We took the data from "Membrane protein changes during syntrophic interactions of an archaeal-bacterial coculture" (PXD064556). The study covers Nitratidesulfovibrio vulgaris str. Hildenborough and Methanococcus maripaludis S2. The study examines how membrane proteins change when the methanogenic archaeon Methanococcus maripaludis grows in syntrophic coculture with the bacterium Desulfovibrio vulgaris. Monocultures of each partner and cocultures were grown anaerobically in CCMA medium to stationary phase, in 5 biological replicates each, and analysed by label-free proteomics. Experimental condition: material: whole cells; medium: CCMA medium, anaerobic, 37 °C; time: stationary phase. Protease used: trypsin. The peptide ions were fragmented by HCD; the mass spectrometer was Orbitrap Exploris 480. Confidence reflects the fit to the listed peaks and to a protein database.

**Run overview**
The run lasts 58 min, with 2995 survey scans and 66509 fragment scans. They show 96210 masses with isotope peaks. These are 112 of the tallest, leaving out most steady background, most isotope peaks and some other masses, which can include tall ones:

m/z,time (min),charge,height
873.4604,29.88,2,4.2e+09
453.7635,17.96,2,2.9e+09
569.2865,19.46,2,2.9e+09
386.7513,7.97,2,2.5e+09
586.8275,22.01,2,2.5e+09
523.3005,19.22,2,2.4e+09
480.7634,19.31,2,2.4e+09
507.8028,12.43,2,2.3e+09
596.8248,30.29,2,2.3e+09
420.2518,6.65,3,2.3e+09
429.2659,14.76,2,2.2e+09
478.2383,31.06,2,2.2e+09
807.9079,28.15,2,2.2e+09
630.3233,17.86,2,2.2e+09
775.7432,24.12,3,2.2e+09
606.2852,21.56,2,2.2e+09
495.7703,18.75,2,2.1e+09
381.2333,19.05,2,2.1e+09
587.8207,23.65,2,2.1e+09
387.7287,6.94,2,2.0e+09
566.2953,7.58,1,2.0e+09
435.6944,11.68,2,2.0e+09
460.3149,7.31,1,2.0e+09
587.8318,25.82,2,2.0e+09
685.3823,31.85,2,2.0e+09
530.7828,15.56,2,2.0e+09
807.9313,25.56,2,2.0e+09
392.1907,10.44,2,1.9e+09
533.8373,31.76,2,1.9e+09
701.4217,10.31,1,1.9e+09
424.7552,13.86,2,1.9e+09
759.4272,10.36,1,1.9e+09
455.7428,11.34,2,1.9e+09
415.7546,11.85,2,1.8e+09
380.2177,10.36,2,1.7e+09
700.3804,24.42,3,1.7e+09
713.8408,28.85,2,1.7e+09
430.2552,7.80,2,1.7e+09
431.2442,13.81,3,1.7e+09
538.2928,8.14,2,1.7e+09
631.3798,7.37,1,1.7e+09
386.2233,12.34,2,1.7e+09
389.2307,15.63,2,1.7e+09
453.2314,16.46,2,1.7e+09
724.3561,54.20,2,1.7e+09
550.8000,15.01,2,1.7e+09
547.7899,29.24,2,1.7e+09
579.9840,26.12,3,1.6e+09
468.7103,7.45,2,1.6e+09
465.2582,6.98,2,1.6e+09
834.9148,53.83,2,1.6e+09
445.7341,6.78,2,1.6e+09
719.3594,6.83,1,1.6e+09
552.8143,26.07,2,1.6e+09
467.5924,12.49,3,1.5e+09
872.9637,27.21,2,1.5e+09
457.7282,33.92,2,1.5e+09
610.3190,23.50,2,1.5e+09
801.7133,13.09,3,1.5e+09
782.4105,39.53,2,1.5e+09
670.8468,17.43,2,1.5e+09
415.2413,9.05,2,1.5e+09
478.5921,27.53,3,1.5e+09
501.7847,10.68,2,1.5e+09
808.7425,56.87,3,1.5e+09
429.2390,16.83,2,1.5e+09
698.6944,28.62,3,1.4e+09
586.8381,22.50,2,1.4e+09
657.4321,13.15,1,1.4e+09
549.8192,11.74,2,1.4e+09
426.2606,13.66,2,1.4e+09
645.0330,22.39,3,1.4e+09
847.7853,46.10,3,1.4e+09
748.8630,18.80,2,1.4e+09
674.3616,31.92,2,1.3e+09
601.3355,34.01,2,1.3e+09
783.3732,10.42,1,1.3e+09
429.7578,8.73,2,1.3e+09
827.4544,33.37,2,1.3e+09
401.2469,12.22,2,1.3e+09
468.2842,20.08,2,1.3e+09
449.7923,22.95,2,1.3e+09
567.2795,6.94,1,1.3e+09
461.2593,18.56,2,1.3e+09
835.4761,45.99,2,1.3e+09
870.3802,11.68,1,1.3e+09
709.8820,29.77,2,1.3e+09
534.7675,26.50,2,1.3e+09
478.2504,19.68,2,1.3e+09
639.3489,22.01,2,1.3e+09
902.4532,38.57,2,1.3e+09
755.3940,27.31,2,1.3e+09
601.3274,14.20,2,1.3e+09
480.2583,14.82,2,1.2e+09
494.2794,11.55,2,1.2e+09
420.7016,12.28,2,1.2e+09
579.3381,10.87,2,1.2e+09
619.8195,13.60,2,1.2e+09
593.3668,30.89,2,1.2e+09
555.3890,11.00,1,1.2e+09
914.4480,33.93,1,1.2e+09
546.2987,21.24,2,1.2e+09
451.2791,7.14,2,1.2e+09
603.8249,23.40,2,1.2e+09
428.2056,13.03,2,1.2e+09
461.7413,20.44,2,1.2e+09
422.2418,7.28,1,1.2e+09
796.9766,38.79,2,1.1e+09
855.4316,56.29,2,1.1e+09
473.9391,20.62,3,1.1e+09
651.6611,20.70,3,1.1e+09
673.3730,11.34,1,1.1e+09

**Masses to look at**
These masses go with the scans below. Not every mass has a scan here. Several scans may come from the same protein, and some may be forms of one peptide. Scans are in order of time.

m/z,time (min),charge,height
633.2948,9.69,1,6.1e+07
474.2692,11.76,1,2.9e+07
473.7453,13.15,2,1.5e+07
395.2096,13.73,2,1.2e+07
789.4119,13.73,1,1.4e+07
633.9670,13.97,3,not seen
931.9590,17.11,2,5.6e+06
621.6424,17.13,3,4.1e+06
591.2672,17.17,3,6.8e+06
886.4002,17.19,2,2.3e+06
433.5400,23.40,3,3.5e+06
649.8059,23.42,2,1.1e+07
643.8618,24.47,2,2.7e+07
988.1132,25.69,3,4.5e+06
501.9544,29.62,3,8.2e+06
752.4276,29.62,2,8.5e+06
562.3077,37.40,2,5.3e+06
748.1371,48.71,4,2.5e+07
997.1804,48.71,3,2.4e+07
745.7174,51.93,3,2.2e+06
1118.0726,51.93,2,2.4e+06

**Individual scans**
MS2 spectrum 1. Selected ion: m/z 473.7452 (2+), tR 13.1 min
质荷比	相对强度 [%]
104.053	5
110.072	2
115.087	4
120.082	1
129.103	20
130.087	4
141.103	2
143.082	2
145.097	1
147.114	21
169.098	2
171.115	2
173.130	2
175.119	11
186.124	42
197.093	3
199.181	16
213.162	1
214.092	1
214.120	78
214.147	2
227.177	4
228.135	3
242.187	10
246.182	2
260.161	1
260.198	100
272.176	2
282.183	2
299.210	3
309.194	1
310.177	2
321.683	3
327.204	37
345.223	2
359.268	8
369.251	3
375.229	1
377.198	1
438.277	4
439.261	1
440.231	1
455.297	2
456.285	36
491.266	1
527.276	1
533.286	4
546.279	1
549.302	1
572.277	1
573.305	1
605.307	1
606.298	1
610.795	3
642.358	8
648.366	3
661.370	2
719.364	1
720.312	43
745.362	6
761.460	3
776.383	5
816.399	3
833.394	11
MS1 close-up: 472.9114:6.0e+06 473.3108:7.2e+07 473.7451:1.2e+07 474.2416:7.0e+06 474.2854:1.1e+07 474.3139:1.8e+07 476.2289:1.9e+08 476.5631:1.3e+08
Shortlist:
1. LGGGEGVMAR (prob. 90%)
From: Flagellar hook-length control domain protein (DVU_1445, Q72C39, Nitratidesulfovibrio vulgaris)
Identified fragments: 104.05 -> immonium M; 171.12 -> b2; 175.12 -> y1; 228.14 -> b3; 377.20 -> y3; 533.29 -> y5; 719.36 -> y7; 776.38 -> y8; 833.39 -> y9

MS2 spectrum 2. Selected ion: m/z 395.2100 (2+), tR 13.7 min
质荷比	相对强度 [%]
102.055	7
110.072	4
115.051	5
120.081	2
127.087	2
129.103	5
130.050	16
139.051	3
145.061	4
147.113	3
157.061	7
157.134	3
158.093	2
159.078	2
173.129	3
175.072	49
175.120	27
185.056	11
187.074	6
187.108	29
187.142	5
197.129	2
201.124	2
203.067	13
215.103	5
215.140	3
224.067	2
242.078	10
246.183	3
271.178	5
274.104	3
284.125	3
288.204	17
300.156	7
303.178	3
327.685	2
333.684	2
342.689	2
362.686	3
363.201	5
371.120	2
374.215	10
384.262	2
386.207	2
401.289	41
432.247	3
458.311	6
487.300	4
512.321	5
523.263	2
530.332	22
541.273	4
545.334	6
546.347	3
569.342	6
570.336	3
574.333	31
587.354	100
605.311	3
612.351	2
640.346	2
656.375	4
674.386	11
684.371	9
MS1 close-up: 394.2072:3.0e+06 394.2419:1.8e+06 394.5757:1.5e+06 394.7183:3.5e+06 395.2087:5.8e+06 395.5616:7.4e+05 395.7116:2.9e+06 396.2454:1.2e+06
Shortlist:
1. DSGELIR (prob. 99%)
From: Methyl-accepting chemotaxis protein, putative (DVU_3035, Q726S1, Nitratidesulfovibrio vulgaris)
Identified fragments: 102.06 -> immonium E; 145.06 -> SG internal; 158.09 -> y1-NH3; 175.07 -> a2; 175.12 -> y1; 185.06 -> b2-H2O; 203.07 -> b2; 242.08 -> b3-H2O; 271.18 -> y2-NH3; 274.10 -> SGE internal; 288.20 -> y2; 300.16 -> GEL internal; 371.12 -> b4-H2O; 384.26 -> y3-NH3; 386.21 -> p-H2O^2+; 401.29 -> y3; 512.32 -> y4-H2O; 530.33 -> y4; 569.34 -> y5-H2O; 587.35 -> y5; 656.38 -> y6-H2O; 674.39 -> y6

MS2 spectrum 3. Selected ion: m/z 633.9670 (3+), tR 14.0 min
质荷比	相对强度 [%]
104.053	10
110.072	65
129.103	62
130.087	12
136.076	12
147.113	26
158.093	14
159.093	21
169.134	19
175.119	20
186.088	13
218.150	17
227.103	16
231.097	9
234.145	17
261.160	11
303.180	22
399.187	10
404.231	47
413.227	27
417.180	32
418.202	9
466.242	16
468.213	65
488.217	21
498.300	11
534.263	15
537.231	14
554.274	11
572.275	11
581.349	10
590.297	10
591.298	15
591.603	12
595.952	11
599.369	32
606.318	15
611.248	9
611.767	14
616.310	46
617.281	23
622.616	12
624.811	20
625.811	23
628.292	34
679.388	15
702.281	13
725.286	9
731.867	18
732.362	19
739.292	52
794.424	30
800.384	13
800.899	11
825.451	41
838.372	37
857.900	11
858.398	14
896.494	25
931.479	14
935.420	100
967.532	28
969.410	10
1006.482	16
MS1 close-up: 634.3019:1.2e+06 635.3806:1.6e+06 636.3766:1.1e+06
Shortlist:
1. NADHSEALMHDTFQRK (prob. 99%)
From: Flagellar hook-length control domain protein (DVU_1445, Q72C39, Nitratidesulfovibrio vulgaris)
Identified fragments: 104.05 -> immonium M; 110.07 -> immonium H; 129.10 -> y1-H2O; 130.09 -> y1-NH3; 147.11 -> y1; 158.09 -> a2; 186.09 -> b2; 466.24 -> y7^2+; 572.28 -> y14^3+; 595.95 -> y15^3+; 611.25 -> b11^2+; 628.29 -> p-NH3^3+; 679.39 -> y5; 725.29 -> b7; 731.87 -> y12^2+; 732.36 -> y12^2+ M+1; 794.42 -> y6; 800.38 -> y13^2+; 838.37 -> b8; 857.90 -> y14^2+; 858.40 -> y14^2+ M+1; 931.48 -> y7; 969.41 -> b9
Looks chimeric with: KQVAATPEAAPVSDMGDSK/3 at m/z 634.65, with 234.15 -> y2; 537.23 -> y5; 739.29 -> y7; 825.45 -> b8; 935.42 -> y9

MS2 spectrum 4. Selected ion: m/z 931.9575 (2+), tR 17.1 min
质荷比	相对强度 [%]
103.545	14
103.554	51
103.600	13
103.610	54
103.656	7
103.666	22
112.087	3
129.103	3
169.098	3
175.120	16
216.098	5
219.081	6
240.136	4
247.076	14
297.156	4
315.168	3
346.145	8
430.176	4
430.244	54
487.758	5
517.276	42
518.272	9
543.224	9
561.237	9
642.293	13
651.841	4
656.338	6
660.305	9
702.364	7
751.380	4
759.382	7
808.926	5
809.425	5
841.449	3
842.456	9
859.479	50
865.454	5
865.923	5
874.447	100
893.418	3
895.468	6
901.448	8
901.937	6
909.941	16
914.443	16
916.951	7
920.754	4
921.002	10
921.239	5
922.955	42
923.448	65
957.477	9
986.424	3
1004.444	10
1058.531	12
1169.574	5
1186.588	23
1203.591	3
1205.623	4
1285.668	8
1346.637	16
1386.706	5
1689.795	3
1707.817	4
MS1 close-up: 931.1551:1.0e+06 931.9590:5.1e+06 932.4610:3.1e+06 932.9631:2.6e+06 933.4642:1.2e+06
Shortlist:
1. DMVNTVQTDSVRPASSR (prob. 99%)
From: Flagellar hook-length control domain protein (DVU_1445, Q72C39, Nitratidesulfovibrio vulgaris)
Identified fragments: 112.09 -> immonium R-NH3; 169.10 -> PA internal; 175.12 -> y1; 216.10 -> NT internal; 219.08 -> a2; 247.08 -> b2; 297.16 -> VNT-H2O internal; 315.17 -> VNT internal; 346.15 -> b3; 430.24 -> y8^2+; 487.76 -> y9^2+; 517.28 -> y5; 543.22 -> b5-H2O; 561.24 -> b5; 642.29 -> b6-H2O; 651.84 -> y12^2+; 660.31 -> b6; 702.36 -> y13^2+; 808.93 -> y15^2+; 809.43 -> y15^2+ M+1; 842.46 -> y8-NH3; 859.48 -> y8; 874.45 -> y16^2+; 922.96 -> p-H2O^2+; 923.45 -> p-NH3^2+; 957.48 -> y9-NH3; 986.42 -> b9-H2O; 1004.44 -> b9; 1058.53 -> y10-NH3; 1186.59 -> y11-NH3; 1285.67 -> y12-NH3; 1346.64 -> b12; 1386.71 -> y13-NH3

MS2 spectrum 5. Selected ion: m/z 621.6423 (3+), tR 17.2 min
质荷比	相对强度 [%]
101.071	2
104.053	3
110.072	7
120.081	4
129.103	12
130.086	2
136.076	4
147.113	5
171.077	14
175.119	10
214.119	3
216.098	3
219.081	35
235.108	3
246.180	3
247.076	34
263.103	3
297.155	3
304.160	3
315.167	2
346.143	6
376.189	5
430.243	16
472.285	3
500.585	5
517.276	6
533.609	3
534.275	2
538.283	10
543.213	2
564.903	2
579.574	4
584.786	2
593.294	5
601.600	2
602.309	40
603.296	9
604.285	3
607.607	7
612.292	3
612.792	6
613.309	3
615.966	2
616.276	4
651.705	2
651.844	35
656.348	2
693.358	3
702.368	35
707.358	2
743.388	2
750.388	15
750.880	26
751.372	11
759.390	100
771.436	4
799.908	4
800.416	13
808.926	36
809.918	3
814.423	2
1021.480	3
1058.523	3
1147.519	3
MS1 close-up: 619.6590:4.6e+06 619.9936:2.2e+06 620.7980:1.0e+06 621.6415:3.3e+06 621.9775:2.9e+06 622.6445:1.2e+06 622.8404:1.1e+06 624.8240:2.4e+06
Same neutral mass as scan 4, in a different charge state and at about the same time. Shared peaks include scan 4's b2, b3, y1, y5, y8^2+, y12^2+, y13^2+ and y15^2+.
Shortlist:
1. DMVNTVQTDSVRPASSR (prob. 99%)
From: Flagellar hook-length control domain protein (DVU_1445, Q72C39, Nitratidesulfovibrio vulgaris)
Identified fragments: 101.07 -> immonium Q; 104.05 -> immonium M; 175.12 -> y1; 214.12 -> VN internal; 216.10 -> NT internal; 219.08 -> a2; 247.08 -> b2; 297.16 -> VNT-H2O internal; 315.17 -> VNT internal; 346.14 -> b3; 430.24 -> y8^2+; 517.28 -> y5; 538.28 -> y10^2+; 602.31 -> y11^2+; 615.97 -> p-NH3^3+; 651.84 -> y12^2+; 656.35 -> y6-NH3; 693.36 -> y13-H2O^2+; 702.37 -> y13^2+; 750.39 -> y14-H2O^2+; 750.88 -> y14-NH3^2+; 759.39 -> y14^2+; 800.42 -> y15-NH3^2+; 808.93 -> y15^2+; 1058.52 -> y10-NH3

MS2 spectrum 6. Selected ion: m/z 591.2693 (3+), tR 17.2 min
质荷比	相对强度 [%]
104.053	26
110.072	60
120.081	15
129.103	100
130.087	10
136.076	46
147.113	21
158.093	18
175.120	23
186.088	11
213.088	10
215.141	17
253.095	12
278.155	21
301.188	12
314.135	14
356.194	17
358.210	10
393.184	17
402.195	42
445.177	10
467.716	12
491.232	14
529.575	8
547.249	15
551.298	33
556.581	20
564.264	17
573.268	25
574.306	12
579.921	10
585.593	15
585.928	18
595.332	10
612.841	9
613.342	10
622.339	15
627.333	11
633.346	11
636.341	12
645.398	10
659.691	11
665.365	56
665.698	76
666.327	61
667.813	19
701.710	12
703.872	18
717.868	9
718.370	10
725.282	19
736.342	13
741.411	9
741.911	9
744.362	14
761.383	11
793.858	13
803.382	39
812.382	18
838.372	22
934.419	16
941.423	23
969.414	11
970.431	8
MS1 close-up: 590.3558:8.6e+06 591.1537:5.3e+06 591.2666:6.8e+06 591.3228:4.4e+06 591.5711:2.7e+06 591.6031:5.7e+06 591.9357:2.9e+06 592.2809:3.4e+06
Compared with scan 3, this peptide measures about 128.09 Da lighter. The peaks in common include that scan's b2, b7, b8 and b9. Shifted by that mass, divided by the ion's charge: scan 3's y5 to 551.30 (y4 here), y6 to 666.33 (y5 here), y7 to 803.38 (y6 here), y7^2+ to 402.20 (y6^2+ here), y12^2+ to 667.81 (y11^2+ here).
Shortlist:
1. NADHSEALMHDTFQR (prob. 99%)
From: Flagellar hook-length control domain protein (DVU_1445, Q72C39, Nitratidesulfovibrio vulgaris)
Identified fragments: 104.05 -> immonium M; 110.07 -> immonium H; 120.08 -> immonium F; 158.09 -> a2; 175.12 -> y1; 186.09 -> b2; 402.20 -> y6^2+; 467.72 -> y7^2+; 491.23 -> y12^3+; 529.58 -> y13^3+; 551.30 -> y4; 585.59 -> p-NH3^3+; 585.93 -> p-NH3^3+ M+1; 666.33 -> y5; 667.81 -> y11^2+; 725.28 -> b7; 736.34 -> y12^2+; 793.86 -> y13^2+; 803.38 -> y6; 838.37 -> b8; 934.42 -> y7; 941.42 -> a9; 969.41 -> b9

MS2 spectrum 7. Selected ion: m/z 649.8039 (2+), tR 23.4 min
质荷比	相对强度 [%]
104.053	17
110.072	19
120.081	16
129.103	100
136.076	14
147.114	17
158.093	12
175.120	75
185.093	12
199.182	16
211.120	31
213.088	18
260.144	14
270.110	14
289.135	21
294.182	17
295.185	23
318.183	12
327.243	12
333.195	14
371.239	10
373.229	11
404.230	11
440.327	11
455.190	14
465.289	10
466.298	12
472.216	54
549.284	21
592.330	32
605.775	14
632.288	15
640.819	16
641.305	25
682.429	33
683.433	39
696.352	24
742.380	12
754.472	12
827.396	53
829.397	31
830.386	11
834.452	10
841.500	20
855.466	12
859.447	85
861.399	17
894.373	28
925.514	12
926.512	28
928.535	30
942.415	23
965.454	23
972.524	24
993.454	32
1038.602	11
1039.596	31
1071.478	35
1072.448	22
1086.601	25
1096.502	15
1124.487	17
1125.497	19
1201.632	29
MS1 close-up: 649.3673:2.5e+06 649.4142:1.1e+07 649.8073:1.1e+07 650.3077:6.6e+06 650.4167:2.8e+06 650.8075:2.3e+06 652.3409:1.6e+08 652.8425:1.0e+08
Shortlist:
1. AREDMFSGVMR (prob. 99%)
From: Flagellar hook-length control domain protein (DVU_1445, Q72C39, Nitratidesulfovibrio vulgaris)
Identified fragments: 104.05 -> immonium M; 120.08 -> immonium F; 158.09 -> y1-NH3; 175.12 -> y1; 211.12 -> b2-NH3; 289.14 -> y2-NH3; 455.19 -> b4-NH3; 472.22 -> b4; 549.28 -> y5; 605.78 -> y10-NH3^2+; 696.35 -> y6; 827.40 -> y7; 894.37 -> b8; 942.42 -> y8; 965.45 -> a9; 993.45 -> b9; 1071.48 -> y9; 1096.50 -> a10; 1124.49 -> b10; 1125.50 -> b10 M+1

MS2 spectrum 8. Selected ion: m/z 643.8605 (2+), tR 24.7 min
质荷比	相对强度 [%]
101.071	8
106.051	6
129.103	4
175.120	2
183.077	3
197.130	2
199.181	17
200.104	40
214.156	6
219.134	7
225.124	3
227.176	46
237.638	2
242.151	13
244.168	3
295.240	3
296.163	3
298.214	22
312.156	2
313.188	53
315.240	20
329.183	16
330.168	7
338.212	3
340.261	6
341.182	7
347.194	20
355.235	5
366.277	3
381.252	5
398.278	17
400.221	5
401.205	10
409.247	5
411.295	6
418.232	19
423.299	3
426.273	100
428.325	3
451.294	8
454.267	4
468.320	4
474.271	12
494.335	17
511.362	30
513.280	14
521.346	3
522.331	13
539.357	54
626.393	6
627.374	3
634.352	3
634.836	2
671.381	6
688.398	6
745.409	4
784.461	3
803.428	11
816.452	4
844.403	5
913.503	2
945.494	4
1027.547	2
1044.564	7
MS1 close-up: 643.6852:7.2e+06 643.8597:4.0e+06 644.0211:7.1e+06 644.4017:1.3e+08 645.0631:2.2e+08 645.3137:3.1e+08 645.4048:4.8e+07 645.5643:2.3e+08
Shortlist:
1. ALGVSGNTLDALR (prob. 30%)
From: Flagellar hook-length control domain protein (DVU_1445, Q72C39, Nitratidesulfovibrio vulgaris), if the peptide is right
Identified fragments: 175.12 -> y1; 214.16 -> a3; 242.15 -> b3; 474.27 -> y4; 671.38 -> y6-NH3; 688.40 -> y6; 1027.55 -> y10-H2O

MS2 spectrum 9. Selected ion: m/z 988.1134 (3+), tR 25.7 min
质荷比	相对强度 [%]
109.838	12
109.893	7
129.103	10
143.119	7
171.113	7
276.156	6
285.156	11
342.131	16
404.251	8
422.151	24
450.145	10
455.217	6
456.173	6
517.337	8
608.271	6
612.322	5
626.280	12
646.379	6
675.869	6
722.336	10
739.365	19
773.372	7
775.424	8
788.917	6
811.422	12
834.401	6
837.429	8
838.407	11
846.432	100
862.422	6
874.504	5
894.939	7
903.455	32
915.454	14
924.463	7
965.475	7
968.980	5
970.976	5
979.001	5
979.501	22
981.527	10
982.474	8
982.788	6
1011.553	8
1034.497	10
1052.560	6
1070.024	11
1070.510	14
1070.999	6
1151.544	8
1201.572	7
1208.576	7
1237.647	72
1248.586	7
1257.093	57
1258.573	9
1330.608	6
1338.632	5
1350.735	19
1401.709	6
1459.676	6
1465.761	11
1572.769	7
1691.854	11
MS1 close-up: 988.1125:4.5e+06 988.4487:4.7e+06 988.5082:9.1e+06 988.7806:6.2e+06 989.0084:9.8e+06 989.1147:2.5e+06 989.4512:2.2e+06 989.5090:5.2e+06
Shortlist: unidentified
Several fragments fit a peptide of similar m/z: GLNPEDLPEHVEELKEK/2 at m/z 988.51, with 171.11 -> b2; 276.16 -> y2; 285.16 -> b3; 404.25 -> y3; 517.34 -> y4; 626.28 -> b6; 646.38 -> y5; 739.37 -> b7; 775.42 -> y6; 1011.55 -> y8; 1237.65 -> y10; 1350.74 -> y11; 1459.68 -> b13; 1465.76 -> y12; 1691.85 -> y14

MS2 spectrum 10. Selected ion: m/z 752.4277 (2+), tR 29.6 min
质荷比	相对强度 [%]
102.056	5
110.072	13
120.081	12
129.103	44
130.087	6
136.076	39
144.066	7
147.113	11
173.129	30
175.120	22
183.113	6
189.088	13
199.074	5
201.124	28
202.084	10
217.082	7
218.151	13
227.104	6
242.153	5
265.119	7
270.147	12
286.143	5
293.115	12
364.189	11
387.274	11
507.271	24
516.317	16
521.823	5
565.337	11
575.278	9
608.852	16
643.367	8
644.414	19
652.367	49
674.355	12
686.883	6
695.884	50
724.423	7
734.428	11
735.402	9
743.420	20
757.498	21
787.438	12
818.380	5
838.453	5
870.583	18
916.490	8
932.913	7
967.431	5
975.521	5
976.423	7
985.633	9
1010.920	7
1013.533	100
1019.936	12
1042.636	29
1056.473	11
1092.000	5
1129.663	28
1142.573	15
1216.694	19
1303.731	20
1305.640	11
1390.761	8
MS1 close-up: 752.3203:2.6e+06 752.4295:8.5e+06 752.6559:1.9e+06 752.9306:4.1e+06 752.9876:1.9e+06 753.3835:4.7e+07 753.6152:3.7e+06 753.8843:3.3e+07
Shortlist:
1. LSSSSGDLLKEIVR (prob. 99%)
From: Methyl-accepting chemotaxis protein, putative (DVU_3035, Q726S1, Nitratidesulfovibrio vulgaris)
Identified fragments: 102.06 -> immonium E; 173.13 -> a2; 175.12 -> y1; 183.11 -> b2-H2O; 201.12 -> b2; 270.15 -> b3-H2O; 286.14 -> GDL internal; 387.27 -> y3; 516.32 -> y4; 521.82 -> y9^2+; 565.34 -> y10^2+; 608.85 -> y11^2+; 643.37 -> y12-H2O^2+; 644.41 -> y5; 652.37 -> y12^2+; 686.88 -> y13-H2O^2+; 695.88 -> y13^2+; 743.42 -> p-H2O^2+; 757.50 -> y6; 870.58 -> y7; 1042.64 -> y9; 1129.66 -> y10; 1216.69 -> y11; 1303.73 -> y12; 1390.76 -> y13
Looks chimeric with: SLYEPELVEEAAR/2 at m/z 753.39, with 364.19 -> b3; 575.28 -> y5; 674.36 -> y6; 787.44 -> y7; 1013.53 -> y9; 1142.57 -> y10; 1305.64 -> y11

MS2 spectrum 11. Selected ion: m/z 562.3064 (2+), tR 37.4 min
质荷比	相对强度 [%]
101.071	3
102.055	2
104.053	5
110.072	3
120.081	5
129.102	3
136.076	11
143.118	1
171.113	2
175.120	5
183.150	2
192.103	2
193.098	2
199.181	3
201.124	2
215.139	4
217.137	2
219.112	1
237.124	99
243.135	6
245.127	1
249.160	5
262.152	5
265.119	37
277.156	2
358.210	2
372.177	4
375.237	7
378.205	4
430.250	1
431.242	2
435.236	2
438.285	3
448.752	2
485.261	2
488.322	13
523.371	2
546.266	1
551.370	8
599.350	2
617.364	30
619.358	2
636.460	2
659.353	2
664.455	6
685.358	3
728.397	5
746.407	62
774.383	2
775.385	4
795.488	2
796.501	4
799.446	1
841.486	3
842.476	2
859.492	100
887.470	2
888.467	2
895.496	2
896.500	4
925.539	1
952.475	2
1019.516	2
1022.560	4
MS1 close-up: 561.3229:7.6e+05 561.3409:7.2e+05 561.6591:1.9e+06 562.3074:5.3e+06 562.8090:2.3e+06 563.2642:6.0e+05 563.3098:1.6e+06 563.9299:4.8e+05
Shortlist:
1. TYLEELLSR (prob. 99%)
From: Flagellar hook-length control domain protein (DVU_1445, Q72C39, Nitratidesulfovibrio vulgaris)
Identified fragments: 102.06 -> immonium E; 136.08 -> immonium Y; 175.12 -> y1; 201.12 -> LS internal; 215.14 -> LE-CO internal; 237.12 -> a2; 243.14 -> LE internal; 245.13 -> y2-NH3; 249.16 -> YL-CO internal; 262.15 -> y2; 265.12 -> b2; 277.16 -> YL internal; 358.21 -> y3-NH3; 372.18 -> LEE internal; 375.24 -> y3; 378.21 -> b3; 430.25 -> y7^2+; 485.26 -> LEEL internal; 488.32 -> y4; 599.35 -> y5-H2O; 617.36 -> y5; 728.40 -> y6-H2O; 746.41 -> y6; 841.49 -> y7-H2O; 859.49 -> y7; 1022.56 -> y8
Looks chimeric with: RPLALIMLDIDHFK/3 at m/z 561.33, with 431.24 -> y3; 438.29 -> b4; 546.27 -> y4; 551.37 -> b5; 659.35 -> y5; 664.46 -> b6; 774.38 -> y6; 887.47 -> y7

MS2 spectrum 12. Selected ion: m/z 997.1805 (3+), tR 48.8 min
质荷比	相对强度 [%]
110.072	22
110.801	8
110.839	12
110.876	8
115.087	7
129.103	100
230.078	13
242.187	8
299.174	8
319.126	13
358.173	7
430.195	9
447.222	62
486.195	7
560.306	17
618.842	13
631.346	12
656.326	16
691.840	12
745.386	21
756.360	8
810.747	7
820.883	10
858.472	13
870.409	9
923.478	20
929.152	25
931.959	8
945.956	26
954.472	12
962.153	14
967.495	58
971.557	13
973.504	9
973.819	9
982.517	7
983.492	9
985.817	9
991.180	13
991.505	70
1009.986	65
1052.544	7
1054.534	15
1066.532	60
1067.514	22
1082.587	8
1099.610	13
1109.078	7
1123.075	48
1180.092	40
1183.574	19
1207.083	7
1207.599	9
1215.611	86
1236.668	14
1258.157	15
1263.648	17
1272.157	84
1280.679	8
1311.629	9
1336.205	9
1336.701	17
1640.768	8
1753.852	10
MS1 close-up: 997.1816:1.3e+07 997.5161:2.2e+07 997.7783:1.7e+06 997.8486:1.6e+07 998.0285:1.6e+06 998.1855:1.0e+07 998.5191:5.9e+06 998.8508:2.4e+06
Shortlist:
1. AANNDIRDLAEQAEELHQLINALKNDA (prob. 99%)
From: Methyl-accepting chemotaxis protein, putative (DVU_3035, Q726S1, Nitratidesulfovibrio vulgaris)
Identified fragments: 110.07 -> immonium H; 115.09 -> a2; 230.08 -> ND internal; 242.19 -> LK internal; 299.17 -> INA internal; 319.13 -> y3; 358.17 -> KND internal; 430.20 -> y4-NH3; 447.22 -> y4; 486.20 -> b5; 560.31 -> y5; 618.84 -> y11^2+; 631.35 -> y6; 656.33 -> b12^2+; 691.84 -> b13^2+; 745.39 -> y7; 756.36 -> b14^2+; 820.88 -> b15^2+; 858.47 -> y8; 870.41 -> b8; 945.96 -> b17^2+; 971.56 -> y9; 983.49 -> b9; 991.18 -> p-H2O^3+; 991.51 -> p-NH3^3+; 1009.99 -> b18^2+; 1054.53 -> b10; 1066.53 -> b19^2+; 1082.59 -> y10-NH3; 1099.61 -> y10; 1109.08 -> y20-H2O^2+; 1123.08 -> b20^2+; 1180.09 -> b21^2+; 1183.57 -> b11; 1207.08 -> b22-NH3^2+; 1215.61 -> b22^2+; 1236.67 -> y11; 1263.65 -> b23-NH3^2+; 1272.16 -> b23^2+; 1311.63 -> b12; 1336.21 -> b24^2+; 1336.70 -> b24^2+ M+1; 1640.77 -> b15; 1753.85 -> b16

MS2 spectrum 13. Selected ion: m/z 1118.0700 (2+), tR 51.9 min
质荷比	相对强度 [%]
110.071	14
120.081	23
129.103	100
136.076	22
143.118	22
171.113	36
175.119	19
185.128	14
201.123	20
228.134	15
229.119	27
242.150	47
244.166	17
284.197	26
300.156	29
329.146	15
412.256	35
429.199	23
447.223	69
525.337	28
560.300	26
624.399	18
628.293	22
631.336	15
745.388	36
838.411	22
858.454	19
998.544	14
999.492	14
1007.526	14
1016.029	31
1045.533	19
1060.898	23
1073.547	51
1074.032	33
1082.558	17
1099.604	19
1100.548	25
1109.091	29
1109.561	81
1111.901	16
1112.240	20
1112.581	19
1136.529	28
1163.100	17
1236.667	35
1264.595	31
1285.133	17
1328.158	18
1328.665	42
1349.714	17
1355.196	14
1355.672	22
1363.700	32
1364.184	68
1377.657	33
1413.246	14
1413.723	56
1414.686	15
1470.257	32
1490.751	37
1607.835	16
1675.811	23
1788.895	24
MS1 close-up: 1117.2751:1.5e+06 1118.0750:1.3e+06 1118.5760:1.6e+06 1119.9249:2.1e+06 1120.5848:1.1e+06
Against scan 12, this peptide measures about 754.39 Da lighter. Recurring here: that scan's y4, y5, y6, y7, y8, y10 and y11. Shifted by that mass, divided by the ion's charge: scan 12's b22^2+ to 838.41 (b15^2+ here).
Shortlist:
1. DLAEQAEELHQLINALKNDA (prob. 99%)
From: Methyl-accepting chemotaxis protein, putative (DVU_3035, Q726S1, Nitratidesulfovibrio vulgaris)
Identified fragments: 110.07 -> immonium H; 185.13 -> LA internal; 201.12 -> a2; 228.13 -> IN internal; 229.12 -> b2; 242.15 -> QL internal; 300.16 -> b3; 329.15 -> AEQ internal; 412.26 -> LINA internal; 429.20 -> b4; 447.22 -> y4; 560.30 -> y5; 628.29 -> b6; 631.34 -> y6; 745.39 -> y7; 838.41 -> b15^2+; 858.45 -> y8; 1007.53 -> b18-NH3^2+; 1016.03 -> b18^2+; 1073.55 -> b19^2+; 1099.60 -> y10; 1109.56 -> p-NH3^2+; 1136.53 -> b10; 1236.67 -> y11; 1264.60 -> b11; 1377.66 -> b12; 1490.75 -> b13; 1607.84 -> y14; 1675.81 -> b15; 1788.90 -> b16

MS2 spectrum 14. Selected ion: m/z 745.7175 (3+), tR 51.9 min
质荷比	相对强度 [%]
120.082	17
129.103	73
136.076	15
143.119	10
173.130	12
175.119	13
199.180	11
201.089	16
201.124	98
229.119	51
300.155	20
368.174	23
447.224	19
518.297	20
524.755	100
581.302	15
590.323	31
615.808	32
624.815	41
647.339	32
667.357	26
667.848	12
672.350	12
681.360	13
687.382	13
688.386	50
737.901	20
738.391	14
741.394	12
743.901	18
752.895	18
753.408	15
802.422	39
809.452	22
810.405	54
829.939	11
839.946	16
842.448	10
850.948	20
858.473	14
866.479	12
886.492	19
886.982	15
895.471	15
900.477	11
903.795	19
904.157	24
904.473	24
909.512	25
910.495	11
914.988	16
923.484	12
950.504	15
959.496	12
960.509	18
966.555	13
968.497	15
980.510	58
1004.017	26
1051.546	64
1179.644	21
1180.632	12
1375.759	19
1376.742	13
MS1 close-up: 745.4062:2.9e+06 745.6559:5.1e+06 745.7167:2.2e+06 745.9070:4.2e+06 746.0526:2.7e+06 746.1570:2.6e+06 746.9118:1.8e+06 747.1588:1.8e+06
Same neutral mass as scan 13, in a different charge state and at about the same time. Recurring here: that scan's b2, b3, y4 and y8.
Shortlist:
1. DLAEQAEELHQLINALKNDA (prob. 90%)
From: Methyl-accepting chemotaxis protein, putative (DVU_3035, Q726S1, Nitratidesulfovibrio vulgaris)
Identified fragments: 201.12 -> a2; 229.12 -> b2; 300.16 -> b3; 447.22 -> y4; 839.95 -> y15^2+; 858.47 -> y8; 950.50 -> b17-NH3^2+; 959.50 -> y17-H2O^2+; 968.50 -> y17^2+; 1004.02 -> y18^2+; 1051.55 -> y19-H2O^2+

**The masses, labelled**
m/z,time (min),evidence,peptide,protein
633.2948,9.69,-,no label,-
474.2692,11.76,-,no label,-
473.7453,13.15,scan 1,LGGGEGVMAR,Flagellar hook-length control domain protein (Q72C39)
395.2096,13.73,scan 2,DSGELIR,"Methyl-accepting chemotaxis protein, putative (Q726S1)"
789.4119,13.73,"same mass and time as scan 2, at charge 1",DSGELIR,"Methyl-accepting chemotaxis protein, putative (Q726S1)"
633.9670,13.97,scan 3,NADHSEALMHDTFQRK,Flagellar hook-length control domain protein (Q72C39)
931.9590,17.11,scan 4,DMVNTVQTDSVRPASSR,Flagellar hook-length control domain protein (Q72C39)
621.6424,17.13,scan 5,DMVNTVQTDSVRPASSR,Flagellar hook-length control domain protein (Q72C39)
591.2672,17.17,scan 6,NADHSEALMHDTFQR,Flagellar hook-length control domain protein (Q72C39)
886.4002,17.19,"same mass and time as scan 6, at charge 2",NADHSEALMHDTFQR,Flagellar hook-length control domain protein (Q72C39)
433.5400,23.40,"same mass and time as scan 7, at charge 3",AREDMFSGVMR,Flagellar hook-length control domain protein (Q72C39)
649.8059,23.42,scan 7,AREDMFSGVMR,Flagellar hook-length control domain protein (Q72C39)
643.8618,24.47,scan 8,ALGVSGNTLDALR (only a guess),"Flagellar hook-length control domain protein (Q72C39), if the peptide is right"
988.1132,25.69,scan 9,no label,-
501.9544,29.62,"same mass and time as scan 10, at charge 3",LSSSSGDLLKEIVR,"Methyl-accepting chemotaxis protein, putative (Q726S1)"
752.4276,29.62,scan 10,LSSSSGDLLKEIVR,"Methyl-accepting chemotaxis protein, putative (Q726S1)"
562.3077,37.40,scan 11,TYLEELLSR,Flagellar hook-length control domain protein (Q72C39)
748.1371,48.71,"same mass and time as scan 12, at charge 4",AANNDIRDLAEQAEELHQLINALKNDA,"Methyl-accepting chemotaxis protein, putative (Q726S1)"
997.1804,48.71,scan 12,AANNDIRDLAEQAEELHQLINALKNDA,"Methyl-accepting chemotaxis protein, putative (Q726S1)"
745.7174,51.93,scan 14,DLAEQAEELHQLINALKNDA,"Methyl-accepting chemotaxis protein, putative (Q726S1)"
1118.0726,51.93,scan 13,DLAEQAEELHQLINALKNDA,"Methyl-accepting chemotaxis protein, putative (Q726S1)"

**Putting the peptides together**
- Scans 1, 3, 4, 5, 6, 7 and 11: 6 peptides of Flagellar hook-length control domain protein (DVU_1445, Q72C39, Nitratidesulfovibrio vulgaris). These scans cover residues 25-52, 274-289, 319-327 and 503-512 of its 531 residues. Scan 8 may belong here too.
- Scans 2, 10, 12, 13 and 14: 4 peptides of Methyl-accepting chemotaxis protein, putative (DVU_3035, Q726S1, Nitratidesulfovibrio vulgaris). These scans cover residues 465-478 and 517-550 of its 550 residues.